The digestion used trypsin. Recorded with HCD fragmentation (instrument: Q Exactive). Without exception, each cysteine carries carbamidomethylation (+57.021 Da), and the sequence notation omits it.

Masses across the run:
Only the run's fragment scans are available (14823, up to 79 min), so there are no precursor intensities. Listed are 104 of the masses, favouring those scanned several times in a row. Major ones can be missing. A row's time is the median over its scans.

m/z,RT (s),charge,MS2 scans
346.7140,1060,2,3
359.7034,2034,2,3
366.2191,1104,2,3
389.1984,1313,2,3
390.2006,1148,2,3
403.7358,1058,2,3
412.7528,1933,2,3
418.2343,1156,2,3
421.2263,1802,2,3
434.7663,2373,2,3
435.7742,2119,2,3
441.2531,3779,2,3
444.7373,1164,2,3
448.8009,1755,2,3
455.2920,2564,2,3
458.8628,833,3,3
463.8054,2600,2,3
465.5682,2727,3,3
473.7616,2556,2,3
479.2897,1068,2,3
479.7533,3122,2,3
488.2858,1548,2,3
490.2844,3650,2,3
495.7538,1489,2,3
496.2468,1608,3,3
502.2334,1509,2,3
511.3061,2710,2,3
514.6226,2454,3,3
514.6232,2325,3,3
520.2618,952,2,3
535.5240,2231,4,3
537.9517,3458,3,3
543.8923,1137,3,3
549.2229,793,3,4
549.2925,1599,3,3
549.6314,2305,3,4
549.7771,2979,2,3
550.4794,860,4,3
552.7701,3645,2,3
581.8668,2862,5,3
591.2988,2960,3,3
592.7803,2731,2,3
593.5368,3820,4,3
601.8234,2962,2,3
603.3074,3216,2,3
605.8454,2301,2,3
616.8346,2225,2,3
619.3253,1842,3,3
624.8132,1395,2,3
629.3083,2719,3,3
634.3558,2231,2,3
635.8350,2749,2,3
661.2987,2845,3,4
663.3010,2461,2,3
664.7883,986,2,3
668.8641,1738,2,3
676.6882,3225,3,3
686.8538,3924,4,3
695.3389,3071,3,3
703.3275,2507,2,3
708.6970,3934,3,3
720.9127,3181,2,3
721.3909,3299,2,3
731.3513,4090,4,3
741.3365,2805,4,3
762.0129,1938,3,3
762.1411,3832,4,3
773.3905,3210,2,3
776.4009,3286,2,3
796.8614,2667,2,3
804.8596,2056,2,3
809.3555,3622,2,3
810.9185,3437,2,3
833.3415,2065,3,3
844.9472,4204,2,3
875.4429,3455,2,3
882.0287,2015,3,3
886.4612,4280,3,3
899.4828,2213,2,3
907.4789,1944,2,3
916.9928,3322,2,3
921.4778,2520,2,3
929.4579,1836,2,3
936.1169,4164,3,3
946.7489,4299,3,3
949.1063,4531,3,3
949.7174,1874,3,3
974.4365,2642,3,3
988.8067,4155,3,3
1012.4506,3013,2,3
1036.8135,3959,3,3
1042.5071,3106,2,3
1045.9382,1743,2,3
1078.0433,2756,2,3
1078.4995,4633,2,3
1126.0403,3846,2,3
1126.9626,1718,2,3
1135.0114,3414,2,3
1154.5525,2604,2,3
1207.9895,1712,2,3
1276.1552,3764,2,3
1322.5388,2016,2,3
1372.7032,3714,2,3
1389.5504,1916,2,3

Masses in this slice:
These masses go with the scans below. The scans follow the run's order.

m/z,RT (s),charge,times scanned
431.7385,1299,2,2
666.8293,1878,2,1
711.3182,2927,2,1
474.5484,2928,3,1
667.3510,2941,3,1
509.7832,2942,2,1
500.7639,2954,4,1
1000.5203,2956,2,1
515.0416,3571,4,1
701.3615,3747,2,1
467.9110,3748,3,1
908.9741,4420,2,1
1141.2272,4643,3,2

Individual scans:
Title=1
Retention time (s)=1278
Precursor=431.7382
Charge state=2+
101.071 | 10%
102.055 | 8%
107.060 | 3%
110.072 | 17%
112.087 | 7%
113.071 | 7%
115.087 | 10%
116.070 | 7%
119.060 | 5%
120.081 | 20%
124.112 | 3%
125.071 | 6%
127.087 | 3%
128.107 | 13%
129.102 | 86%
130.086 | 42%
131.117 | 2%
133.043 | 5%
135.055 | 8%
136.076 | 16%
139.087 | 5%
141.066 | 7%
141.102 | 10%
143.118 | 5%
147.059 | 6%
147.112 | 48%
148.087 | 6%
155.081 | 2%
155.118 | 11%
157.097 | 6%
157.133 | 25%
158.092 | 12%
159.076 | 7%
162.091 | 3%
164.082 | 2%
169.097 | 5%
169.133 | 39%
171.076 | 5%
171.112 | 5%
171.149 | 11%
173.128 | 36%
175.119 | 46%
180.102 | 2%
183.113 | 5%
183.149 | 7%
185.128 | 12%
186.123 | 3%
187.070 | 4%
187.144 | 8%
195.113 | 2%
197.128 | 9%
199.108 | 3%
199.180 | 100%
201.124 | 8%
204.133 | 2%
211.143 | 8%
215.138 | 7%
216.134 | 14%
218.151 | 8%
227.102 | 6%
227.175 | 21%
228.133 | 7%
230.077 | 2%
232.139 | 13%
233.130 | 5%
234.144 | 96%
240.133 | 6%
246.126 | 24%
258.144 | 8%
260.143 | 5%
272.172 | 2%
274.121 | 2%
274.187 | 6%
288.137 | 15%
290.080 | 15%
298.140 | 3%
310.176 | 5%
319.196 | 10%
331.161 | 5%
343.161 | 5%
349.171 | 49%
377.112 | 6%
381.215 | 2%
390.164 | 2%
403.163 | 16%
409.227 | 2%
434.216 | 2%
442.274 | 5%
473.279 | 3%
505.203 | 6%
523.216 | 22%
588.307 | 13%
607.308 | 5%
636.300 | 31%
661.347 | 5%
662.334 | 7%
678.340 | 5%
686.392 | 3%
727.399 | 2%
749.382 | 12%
Shortlist: {"ILVM(ox)DAGK": "near certain"}
What each peak is: y1-H2O (129.102); y1-NH3 (130.086); y1 (147.112); y2-H2O (186.123); a2 (199.180); y2 (204.133); b2 (227.175); y3-NH3 (258.144); b4 (473.279); b5 (588.307); y6 (636.300); y7 (749.382)

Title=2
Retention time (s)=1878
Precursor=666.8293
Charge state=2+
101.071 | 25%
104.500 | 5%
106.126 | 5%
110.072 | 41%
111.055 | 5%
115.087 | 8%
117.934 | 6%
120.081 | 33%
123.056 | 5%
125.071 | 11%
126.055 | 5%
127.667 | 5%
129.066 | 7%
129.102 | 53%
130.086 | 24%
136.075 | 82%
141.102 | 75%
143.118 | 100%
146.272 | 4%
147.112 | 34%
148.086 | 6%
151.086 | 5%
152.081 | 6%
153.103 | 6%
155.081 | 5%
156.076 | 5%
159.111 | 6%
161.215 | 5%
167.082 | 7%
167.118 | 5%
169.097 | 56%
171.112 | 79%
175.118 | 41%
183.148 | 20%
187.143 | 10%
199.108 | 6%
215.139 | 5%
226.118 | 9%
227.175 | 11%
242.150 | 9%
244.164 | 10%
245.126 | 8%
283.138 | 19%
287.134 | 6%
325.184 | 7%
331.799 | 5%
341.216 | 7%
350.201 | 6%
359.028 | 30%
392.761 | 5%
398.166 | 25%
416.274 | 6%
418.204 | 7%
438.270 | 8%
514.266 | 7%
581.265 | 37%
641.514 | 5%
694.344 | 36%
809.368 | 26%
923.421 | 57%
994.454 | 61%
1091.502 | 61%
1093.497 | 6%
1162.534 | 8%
Shortlist: {"AVAPANDIYNER": "near certain"}
What each peak is: immonium Y (136.075); int. AP-CO (141.102); a2 (143.118); b2-H2O (153.103); int. AP (169.097); b2 (171.112); y1 (175.118); b3 (242.150); int. PAN (283.138); y2-NH3 (287.134); int. PAND (398.166); y3 (418.204); y4 (581.265); y5 (694.344); y6 (809.368); y7 (923.421); y8 (994.454); y9 (1091.502); y10 (1162.534)

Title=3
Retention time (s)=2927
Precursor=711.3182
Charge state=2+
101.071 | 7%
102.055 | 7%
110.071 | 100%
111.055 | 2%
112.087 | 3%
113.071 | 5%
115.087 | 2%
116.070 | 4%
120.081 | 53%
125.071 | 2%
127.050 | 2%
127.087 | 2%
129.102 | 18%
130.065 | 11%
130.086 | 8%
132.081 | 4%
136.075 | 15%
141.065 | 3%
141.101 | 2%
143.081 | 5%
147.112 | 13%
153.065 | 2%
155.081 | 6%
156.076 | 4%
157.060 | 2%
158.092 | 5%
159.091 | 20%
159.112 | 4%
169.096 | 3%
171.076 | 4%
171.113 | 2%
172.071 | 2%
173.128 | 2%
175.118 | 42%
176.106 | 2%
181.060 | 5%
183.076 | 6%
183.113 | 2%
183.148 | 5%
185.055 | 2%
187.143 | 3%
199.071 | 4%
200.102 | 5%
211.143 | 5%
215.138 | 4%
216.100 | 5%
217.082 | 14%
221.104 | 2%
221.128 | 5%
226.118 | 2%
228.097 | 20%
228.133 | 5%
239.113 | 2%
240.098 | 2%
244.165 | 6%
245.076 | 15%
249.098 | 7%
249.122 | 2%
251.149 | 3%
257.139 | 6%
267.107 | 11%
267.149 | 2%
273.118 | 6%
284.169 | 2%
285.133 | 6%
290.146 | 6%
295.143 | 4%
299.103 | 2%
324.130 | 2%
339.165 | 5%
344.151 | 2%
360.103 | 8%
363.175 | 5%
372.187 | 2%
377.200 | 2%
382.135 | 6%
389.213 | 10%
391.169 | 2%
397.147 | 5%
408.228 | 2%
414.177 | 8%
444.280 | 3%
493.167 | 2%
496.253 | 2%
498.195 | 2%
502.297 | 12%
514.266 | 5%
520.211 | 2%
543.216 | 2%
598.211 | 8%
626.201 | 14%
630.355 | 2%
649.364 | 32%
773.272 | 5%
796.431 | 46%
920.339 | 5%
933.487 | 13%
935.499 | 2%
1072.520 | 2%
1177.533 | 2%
Shortlist: {"DEDEHFFIVDR": "near certain"}
What each peak is: immonium E (102.055); immonium H (110.071); immonium R-NH3 (112.087); immonium F (120.081); y1-NH3 (158.092); y1 (175.118); a2 (217.082); int. EH-CO (239.113); b2 (245.076); int. EH-H2O (249.098); int. HF-CO (257.139); int. EH (267.107); int. FF-CO (267.149); y2-NH3 (273.118); int. HF (285.133); y2 (290.146); int. FF (295.143); b3 (360.103); y3-NH3 (372.187); int. DEH (382.135); y3 (389.213); int. FFI (408.228); int. EHF (414.177); y4 (502.297); a5 (598.211); b5 (626.201); y5 (649.364); b6 (773.272); y6 (796.431); b7 (920.339); y7 (933.487)

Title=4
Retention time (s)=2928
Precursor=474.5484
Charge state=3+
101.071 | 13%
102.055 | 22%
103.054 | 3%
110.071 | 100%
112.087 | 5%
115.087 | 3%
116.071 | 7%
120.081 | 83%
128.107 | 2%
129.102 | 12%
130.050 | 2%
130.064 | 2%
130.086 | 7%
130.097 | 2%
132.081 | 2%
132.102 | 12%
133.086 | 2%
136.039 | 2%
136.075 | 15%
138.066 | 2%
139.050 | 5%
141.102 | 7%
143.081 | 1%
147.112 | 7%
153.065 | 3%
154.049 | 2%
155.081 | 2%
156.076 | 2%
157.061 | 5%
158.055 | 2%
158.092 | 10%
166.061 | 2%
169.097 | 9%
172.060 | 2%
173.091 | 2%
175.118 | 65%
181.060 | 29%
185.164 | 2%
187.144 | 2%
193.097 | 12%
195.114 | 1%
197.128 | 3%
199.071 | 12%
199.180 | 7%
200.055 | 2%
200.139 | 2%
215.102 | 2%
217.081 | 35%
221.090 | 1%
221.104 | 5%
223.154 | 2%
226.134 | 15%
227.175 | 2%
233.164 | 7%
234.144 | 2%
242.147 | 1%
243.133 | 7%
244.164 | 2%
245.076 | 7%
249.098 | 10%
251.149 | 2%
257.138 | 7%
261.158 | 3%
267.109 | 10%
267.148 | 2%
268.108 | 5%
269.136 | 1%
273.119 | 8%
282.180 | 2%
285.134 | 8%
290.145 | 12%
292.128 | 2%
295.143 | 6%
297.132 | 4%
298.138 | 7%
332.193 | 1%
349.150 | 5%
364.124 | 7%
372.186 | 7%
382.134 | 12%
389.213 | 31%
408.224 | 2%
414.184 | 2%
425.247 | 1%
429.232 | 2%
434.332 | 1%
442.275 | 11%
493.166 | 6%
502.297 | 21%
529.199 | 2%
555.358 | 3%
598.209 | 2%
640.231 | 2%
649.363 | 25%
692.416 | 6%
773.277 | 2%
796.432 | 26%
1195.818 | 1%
Same neutral mass as scan 3, at another charge and at about the same time. Shared peaks include scan 3's b2, b6, y1, y2, y3, y4, y5 and y6.
Shortlist: {"DEDEHFFIVDR": "near certain"}
What each peak is: immonium E (102.055); immonium H (110.071); immonium R-NH3 (112.087); immonium F (120.081); y1-NH3 (158.092); y1 (175.118); int. VD (215.102); a2 (217.081); int. FI-CO (233.164); b2 (245.076); int. EH-H2O (249.098); int. HF-CO (257.138); int. FI (261.158); int. EH (267.109); int. FF-CO (267.148); y2-NH3 (273.119); int. HF (285.134); y2 (290.145); int. FF (295.143); int. DEH-H2O (364.124); y3-NH3 (372.186); int. DEH (382.134); y3 (389.213); int. FFI (408.224); y4 (502.297); int. DEHF (529.199); y5 (649.363); b6 (773.277); y6 (796.432)

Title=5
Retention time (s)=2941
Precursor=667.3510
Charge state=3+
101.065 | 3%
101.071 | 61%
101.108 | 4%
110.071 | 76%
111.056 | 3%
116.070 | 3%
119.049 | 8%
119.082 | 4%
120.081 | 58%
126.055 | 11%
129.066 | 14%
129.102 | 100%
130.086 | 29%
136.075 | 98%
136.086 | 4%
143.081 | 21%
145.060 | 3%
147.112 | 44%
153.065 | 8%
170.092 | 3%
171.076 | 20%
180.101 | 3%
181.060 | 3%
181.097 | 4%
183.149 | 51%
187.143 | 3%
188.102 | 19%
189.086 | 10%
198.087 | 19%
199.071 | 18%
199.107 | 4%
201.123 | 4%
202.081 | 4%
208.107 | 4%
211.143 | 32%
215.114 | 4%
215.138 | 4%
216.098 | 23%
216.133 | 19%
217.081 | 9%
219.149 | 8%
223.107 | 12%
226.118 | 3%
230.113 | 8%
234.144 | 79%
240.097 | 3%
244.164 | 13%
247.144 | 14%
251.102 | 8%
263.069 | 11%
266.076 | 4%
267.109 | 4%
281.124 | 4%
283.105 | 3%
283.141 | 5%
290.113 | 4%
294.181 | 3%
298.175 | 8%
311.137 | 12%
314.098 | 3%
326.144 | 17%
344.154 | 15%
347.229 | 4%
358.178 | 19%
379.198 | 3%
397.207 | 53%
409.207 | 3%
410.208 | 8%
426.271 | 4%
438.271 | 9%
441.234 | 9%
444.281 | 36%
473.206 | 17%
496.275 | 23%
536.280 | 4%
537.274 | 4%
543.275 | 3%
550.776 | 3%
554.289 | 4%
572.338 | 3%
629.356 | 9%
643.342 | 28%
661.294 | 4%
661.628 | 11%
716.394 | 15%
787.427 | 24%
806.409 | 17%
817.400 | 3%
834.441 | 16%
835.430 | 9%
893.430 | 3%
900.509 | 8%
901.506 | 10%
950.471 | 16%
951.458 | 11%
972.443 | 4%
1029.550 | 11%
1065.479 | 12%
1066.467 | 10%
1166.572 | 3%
Shortlist: {"KYDLSNLHEIASGGAPLSK": "near certain"}
What each peak is: a1 (101.108); immonium H (110.071); y1-H2O (129.102); y1-NH3 (130.086); immonium Y (136.075); y1 (147.112); int. ASG-H2O (198.087); int. SGG (202.081); int. ASG (216.098); y2-H2O (216.133); int. GAP (226.118); y2 (234.144); int. GGAP (283.141); int. PLS (298.175); y3 (347.229); a3 (379.198); b7-NH3++ (409.207); y4-H2O (426.271); y4 (444.281); b9++ (550.776); y6 (572.338); y7 (629.356); y8 (716.394); y9 (787.427); b7-NH3 (817.400); b7 (834.441); y10 (900.509); y11 (1029.550)

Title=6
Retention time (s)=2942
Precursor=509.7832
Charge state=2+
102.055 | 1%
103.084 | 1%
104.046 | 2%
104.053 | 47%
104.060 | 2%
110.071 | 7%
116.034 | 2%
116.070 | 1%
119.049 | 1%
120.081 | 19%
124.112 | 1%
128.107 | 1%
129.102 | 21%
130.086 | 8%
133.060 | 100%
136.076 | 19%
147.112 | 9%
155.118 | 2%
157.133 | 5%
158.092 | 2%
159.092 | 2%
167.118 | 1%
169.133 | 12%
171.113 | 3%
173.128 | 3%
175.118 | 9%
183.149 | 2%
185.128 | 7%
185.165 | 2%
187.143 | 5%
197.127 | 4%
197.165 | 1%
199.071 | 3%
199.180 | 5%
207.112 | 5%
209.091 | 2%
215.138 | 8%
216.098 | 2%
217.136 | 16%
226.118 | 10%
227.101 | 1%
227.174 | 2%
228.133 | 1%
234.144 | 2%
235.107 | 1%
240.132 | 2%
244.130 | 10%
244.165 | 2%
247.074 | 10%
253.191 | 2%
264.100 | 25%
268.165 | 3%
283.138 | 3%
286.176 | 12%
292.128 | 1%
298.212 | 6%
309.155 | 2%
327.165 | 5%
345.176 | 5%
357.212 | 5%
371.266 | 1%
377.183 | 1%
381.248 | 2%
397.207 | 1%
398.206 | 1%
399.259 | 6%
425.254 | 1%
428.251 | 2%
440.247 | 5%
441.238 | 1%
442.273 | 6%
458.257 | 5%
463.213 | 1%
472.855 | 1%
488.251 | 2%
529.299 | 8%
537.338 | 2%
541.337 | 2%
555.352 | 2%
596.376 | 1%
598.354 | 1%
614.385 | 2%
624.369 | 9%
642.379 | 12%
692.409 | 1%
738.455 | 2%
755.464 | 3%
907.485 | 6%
Shortlist: {"DKTIALIMN": "near certain"}
What each peak is: immonium M (104.053); y1-NH3 (116.034); y1 (133.060); int. IA-CO (157.133); int. IA (185.128); int. TI-CO (187.143); int. TI-H2O (197.127); int. LI-CO (199.180); int. TI (215.138); b2-H2O (226.118); b2-NH3 (227.101); int. LI (227.174); b2 (244.130); y2-NH3 (247.074); y2 (264.100); int. TIA-H2O (268.165); int. TIA (286.176); int. IAL (298.212); b3-H2O (327.165); b3 (345.176); y3 (377.183); int. TIAL (399.259); b4-H2O (440.247); b4-NH3 (441.238); b4 (458.257); b5 (529.299); a6 (614.385); b6-H2O (624.369); b6 (642.379); b7 (755.464)

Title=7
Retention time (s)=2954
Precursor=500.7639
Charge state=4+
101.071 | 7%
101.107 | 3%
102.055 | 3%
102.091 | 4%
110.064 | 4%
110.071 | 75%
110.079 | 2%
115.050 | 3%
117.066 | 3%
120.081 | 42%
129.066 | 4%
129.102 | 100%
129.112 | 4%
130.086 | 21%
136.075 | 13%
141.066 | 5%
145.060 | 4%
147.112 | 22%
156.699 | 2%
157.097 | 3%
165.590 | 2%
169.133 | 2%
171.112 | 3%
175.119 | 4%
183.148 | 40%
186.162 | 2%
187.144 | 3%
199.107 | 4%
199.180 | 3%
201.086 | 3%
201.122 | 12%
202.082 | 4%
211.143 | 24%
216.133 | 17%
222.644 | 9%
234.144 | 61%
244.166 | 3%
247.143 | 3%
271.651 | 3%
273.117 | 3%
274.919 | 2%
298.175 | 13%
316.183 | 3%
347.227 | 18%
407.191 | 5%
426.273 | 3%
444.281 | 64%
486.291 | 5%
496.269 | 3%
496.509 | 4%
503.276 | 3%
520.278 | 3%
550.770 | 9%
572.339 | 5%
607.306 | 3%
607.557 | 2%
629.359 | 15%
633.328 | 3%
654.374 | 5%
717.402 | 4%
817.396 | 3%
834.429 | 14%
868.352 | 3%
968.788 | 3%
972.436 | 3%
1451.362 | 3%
The same neutral mass as scan 5, in a different charge state and at about the same time. Shared peaks include that scan's b7, b9++, y1, y2, y3, y4, y6 and y7.
Shortlist: {"KYDLSNLHEIASGGAPLSK": "near certain"}
What each peak is: int. GA-CO (101.071); a1 (101.107); immonium E (102.055); immonium H (110.071); int. GG (115.050); int. SG-CO (117.066); int. GA (129.066); y1-H2O (129.102); y1-NH3 (130.086); immonium Y (136.075); int. SG (145.060); y1 (147.112); int. PL-CO (183.148); int. LS (201.122); int. SN (202.082); int. PL (211.143); y2-H2O (216.133); y4++ (222.644); y2 (234.144); int. ASGG (273.117); int. PLS (298.175); y3 (347.227); b3 (407.191); y4-H2O (426.273); y4 (444.281); precursor-NH3++++ (496.509); b4 (520.278); b9++ (550.770); y6 (572.339); b5 (607.306); y7 (629.359); b7 (834.429)

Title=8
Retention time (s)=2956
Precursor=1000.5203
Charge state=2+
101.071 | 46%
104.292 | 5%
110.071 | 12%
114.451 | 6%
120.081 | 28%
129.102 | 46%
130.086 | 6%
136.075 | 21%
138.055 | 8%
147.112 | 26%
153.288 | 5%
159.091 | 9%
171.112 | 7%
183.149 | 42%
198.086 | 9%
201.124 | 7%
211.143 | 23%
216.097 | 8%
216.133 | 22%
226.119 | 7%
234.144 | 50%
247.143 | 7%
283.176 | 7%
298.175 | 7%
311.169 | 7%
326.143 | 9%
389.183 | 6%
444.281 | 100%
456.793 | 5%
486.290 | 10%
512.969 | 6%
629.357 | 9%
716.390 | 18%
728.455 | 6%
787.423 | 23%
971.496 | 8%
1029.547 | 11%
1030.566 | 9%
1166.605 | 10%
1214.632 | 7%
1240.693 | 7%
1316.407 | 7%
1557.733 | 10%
Same neutral mass as scan 7, in a different charge state and at about the same time. Shared peaks include scan 7's y1, y2, y4 and y7.
Shortlist: {"KYDLSNLHEIASGGAPLSK": "very likely"}
What each peak is: immonium H (110.071); y1-H2O (129.102); y1-NH3 (130.086); immonium Y (136.075); y1 (147.112); int. PL-CO (183.149); int. ASG-H2O (198.086); int. LS (201.124); int. PL (211.143); int. ASG (216.097); y2-H2O (216.133); int. GAP (226.119); y2 (234.144); int. PLS (298.175); b3-H2O (389.183); y4 (444.281); y7 (629.357); y8 (716.390); y9 (787.423); b8 (971.496); y11 (1029.547); y12 (1166.605)

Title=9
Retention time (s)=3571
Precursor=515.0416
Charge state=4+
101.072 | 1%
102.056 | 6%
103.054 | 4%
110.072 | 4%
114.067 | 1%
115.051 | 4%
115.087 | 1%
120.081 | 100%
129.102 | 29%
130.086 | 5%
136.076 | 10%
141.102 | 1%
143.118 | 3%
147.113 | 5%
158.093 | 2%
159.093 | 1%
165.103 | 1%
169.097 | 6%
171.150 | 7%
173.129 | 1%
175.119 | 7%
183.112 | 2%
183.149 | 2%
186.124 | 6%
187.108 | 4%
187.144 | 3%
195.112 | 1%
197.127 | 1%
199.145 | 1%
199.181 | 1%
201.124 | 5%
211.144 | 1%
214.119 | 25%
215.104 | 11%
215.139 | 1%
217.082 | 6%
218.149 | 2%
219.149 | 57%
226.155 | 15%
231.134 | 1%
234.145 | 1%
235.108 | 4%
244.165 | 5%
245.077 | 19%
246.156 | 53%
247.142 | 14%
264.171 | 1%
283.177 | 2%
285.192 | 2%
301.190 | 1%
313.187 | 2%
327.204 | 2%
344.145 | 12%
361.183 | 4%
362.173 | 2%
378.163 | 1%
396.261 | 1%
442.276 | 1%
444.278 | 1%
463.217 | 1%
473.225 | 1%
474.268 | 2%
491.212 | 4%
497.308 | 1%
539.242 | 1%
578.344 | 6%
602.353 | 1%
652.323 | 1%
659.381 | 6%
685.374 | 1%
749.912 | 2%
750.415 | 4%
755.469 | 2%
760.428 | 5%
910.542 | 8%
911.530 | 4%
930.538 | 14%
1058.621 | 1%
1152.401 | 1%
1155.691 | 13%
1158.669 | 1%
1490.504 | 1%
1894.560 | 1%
Shortlist: {"GGVVFVDEVPKGLTGKLDAR": "near certain"}
What each peak is: immonium E (102.056); b2 (115.051); immonium F (120.081); y1-NH3 (158.093); int. VV-CO (171.150); y1 (175.119); a3 (186.124); int. VD-CO (187.108); int. LT-CO (187.144); int. VP (197.127); int. VV (199.145); b3 (214.119); int. VD (215.104); int. LT (215.139); int. DE-CO (217.082); int. VF-CO (219.149); int. PK (226.155); int. DE (245.077); y2 (246.156); int. VF (247.142); int. PKG (283.177); a4 (285.192); b4 (313.187); int. VDE (344.145); y3 (361.183); int. FVD (362.173); int. PKGL (396.261); y4 (474.268); int. FVDE (491.212); int. PKGLT (497.308); y11++ (578.344); y5 (602.353); y6 (659.381); y14++ (749.912); y7 (760.428); y9 (930.538); y10 (1058.621); y11 (1155.691)

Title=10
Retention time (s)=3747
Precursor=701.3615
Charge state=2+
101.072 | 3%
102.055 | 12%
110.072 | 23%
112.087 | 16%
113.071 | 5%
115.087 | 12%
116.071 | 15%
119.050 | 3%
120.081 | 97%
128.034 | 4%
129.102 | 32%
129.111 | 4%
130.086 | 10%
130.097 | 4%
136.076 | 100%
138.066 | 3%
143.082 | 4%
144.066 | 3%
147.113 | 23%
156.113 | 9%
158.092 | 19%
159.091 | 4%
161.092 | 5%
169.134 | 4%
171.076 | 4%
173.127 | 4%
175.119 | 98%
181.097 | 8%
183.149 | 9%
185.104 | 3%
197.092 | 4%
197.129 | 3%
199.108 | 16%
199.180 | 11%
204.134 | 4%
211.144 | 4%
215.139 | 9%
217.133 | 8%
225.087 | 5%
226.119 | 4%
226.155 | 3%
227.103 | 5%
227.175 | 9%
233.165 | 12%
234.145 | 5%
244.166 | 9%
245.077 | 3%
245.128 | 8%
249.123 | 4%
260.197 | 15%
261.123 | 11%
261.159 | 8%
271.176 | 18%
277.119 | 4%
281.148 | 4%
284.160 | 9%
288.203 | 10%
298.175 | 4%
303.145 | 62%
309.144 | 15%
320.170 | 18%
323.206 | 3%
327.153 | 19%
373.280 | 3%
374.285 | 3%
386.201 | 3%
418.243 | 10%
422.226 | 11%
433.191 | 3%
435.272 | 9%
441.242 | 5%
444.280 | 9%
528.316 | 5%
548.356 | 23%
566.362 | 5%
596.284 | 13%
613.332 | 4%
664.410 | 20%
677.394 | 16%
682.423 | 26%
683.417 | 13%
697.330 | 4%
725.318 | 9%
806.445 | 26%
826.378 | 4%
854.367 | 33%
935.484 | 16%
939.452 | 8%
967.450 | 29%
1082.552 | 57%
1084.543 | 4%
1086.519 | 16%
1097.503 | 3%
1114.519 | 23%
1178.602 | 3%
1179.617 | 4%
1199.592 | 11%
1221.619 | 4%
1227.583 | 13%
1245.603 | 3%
Shortlist: {"YRFEEELFLR": "near certain"}
What each peak is: immonium E (102.055); immonium R-NH3 (112.087); immonium F (120.081); immonium Y (136.076); y1-NH3 (158.092); y1 (175.119); int. LF-CO (233.165); int. FE-CO (249.123); int. LF (261.159); y2-NH3 (271.176); int. FE (277.119); y2 (288.203); b2-NH3 (303.145); b2 (320.170); y3-NH3 (418.243); y3 (435.272); y4 (548.356); b4 (596.284); y5 (677.394); a5 (697.330); b5 (725.318); y6 (806.445); a6 (826.378); b6 (854.367); y7 (935.484); a7 (939.452); b7 (967.450); y8 (1082.552); a8 (1086.519); b8-NH3 (1097.503); b8 (1114.519); y9-NH3 (1221.619)

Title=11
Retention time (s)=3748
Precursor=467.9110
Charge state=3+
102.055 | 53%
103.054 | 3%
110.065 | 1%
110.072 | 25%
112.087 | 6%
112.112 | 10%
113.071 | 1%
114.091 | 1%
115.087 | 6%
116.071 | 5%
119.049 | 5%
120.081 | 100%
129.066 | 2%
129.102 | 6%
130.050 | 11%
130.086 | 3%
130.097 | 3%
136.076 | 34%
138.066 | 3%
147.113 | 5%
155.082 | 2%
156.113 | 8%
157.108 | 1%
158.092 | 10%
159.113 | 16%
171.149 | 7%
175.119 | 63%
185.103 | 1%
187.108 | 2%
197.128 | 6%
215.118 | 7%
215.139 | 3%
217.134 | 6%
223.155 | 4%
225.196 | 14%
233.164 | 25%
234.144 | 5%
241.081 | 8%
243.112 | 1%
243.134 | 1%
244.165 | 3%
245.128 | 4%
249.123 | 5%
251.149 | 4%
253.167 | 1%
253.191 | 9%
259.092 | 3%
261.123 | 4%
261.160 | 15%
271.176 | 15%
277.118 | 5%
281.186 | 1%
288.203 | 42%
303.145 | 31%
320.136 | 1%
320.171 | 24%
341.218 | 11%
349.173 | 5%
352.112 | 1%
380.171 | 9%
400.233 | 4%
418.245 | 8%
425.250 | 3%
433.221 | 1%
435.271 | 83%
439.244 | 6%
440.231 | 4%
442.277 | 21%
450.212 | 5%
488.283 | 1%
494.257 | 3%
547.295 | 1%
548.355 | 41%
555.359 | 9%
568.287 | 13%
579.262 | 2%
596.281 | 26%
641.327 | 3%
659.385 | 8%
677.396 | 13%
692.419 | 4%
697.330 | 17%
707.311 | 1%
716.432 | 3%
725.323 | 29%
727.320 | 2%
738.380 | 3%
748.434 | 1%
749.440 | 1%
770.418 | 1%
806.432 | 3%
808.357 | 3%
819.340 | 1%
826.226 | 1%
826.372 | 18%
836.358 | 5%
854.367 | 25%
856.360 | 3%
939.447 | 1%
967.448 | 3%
The same neutral mass as scan 10, in a different charge state and at about the same time. The peaks in common include scan 10's b6, b7, y1, y2, y3, y4, y5 and y6.
Shortlist: {"YRFEEELFLR": "near certain"}
What each peak is: immonium E (102.055); immonium R-NH3 (112.087); immonium F (120.081); immonium Y (136.076); y1-H2O (157.108); y1-NH3 (158.092); y1 (175.119); int. EL-CO (215.139); int. LF-CO (233.164); int. EE-H2O (241.081); int. EL (243.134); int. FE-CO (249.123); int. EE (259.092); int. LF (261.160); y2-NH3 (271.176); int. FE (277.118); y2 (288.203); b2-NH3 (303.145); b2 (320.171); y3-NH3 (418.245); int. RFE (433.221); y3 (435.271); a3 (439.244); b3-NH3 (450.212); y4 (548.355); a4 (568.287); b4 (596.281); y5-H2O (659.385); y5 (677.396); a5 (697.330); b5-H2O (707.311); b5 (725.323); y6 (806.432); a6 (826.372); b6-H2O (836.358); b6 (854.367); b7 (967.448)

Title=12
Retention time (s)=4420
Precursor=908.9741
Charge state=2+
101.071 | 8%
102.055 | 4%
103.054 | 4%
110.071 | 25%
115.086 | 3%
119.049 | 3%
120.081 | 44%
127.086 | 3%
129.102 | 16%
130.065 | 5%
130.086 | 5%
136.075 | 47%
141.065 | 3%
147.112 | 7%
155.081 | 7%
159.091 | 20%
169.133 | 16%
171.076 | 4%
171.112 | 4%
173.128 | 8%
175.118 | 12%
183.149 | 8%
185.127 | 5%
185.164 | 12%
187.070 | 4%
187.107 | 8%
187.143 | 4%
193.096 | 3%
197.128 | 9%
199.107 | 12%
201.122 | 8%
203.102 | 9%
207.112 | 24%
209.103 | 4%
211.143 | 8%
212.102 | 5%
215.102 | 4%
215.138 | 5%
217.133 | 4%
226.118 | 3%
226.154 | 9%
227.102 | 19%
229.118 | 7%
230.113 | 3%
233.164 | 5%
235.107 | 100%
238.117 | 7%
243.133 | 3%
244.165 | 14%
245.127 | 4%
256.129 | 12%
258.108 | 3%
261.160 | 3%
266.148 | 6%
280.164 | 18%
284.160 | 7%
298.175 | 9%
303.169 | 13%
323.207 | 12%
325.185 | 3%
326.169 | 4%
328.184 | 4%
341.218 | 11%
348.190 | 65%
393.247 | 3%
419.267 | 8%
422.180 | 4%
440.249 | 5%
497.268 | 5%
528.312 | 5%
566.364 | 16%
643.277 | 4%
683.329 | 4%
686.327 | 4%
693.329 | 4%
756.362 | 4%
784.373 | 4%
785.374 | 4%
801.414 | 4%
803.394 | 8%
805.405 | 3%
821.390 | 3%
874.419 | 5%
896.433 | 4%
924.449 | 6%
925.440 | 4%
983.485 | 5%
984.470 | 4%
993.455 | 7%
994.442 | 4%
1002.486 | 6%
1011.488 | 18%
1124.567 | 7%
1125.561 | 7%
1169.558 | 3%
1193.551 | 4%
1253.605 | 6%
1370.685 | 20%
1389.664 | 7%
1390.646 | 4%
Shortlist: {"YALVPGTIAFTDAHIEV": "likely"}
What each peak is: immonium E (102.055); immonium H (110.071); immonium F (120.081); immonium Y (136.075); a2 (207.112); y2-H2O (229.118); b2 (235.107); int. PGT-H2O (238.117); int. PGT (256.129); b3 (348.190); int. PGTIA (440.249); y4 (497.268); y6 (683.329); y7 (784.373); y9-H2O (984.470); y9 (1002.486); y13 (1370.685)

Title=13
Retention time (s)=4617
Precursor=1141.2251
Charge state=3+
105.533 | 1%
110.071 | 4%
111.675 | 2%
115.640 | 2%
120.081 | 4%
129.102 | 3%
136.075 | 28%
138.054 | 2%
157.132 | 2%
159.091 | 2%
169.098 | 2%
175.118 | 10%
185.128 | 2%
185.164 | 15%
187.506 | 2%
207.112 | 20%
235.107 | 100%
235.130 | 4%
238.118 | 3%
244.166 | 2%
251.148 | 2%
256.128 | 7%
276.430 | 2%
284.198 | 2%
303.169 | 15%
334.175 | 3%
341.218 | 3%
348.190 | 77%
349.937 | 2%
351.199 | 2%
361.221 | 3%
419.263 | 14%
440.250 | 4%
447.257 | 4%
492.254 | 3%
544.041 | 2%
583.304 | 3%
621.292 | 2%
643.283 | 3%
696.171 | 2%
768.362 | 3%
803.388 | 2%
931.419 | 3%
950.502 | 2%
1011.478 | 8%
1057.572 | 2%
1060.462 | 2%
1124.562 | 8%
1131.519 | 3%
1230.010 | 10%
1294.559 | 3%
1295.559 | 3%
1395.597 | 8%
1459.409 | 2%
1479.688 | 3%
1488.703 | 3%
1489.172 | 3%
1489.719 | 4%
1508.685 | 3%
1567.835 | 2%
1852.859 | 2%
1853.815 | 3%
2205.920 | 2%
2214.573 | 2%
Shortlist: {"YALVPGTIAFTDAHIEVN(deam)ITYAEYFEMSVR": "likely", "YALVPGTIAFTDAHIEVNITYAEYFEMSVR as its M+1 isotope": "long shot"}
What each peak is, taking the likeliest candidate: immonium H (110.071); immonium F (120.081); immonium Y (136.075); int. AL-CO (157.132); y1 (175.118); int. AL (185.128); a2 (207.112); b2 (235.107); y4-NH3++ (238.118); int. HI (251.148); int. PGT (256.128); b3 (348.190); y3 (361.221); a4 (419.263); b4 (447.257); y4 (492.254); y5 (621.292); y6 (768.362); y7 (931.419); y8 (1060.462); y9 (1131.519); y10 (1294.559); y22-NH3++ (1295.559); y11 (1395.597); y26-NH3++ (1479.688); y12 (1508.685)

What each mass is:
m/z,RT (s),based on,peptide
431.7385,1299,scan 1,ILVM(ox)DAGK
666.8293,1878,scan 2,AVAPANDIYNER
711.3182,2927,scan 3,DEDEHFFIVDR
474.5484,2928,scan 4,DEDEHFFIVDR
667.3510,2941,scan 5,KYDLSNLHEIASGGAPLSK
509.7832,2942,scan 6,DKTIALIMN
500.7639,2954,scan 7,KYDLSNLHEIASGGAPLSK
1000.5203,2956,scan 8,KYDLSNLHEIASGGAPLSK
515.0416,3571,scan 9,GGVVFVDEVPKGLTGKLDAR
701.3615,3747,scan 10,YRFEEELFLR
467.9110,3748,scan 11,YRFEEELFLR
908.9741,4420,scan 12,YALVPGTIAFTDAHIEV (uncertain)
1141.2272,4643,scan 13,YALVPGTIAFTDAHIEVN(deam)ITYAEYFEMSVR (uncertain)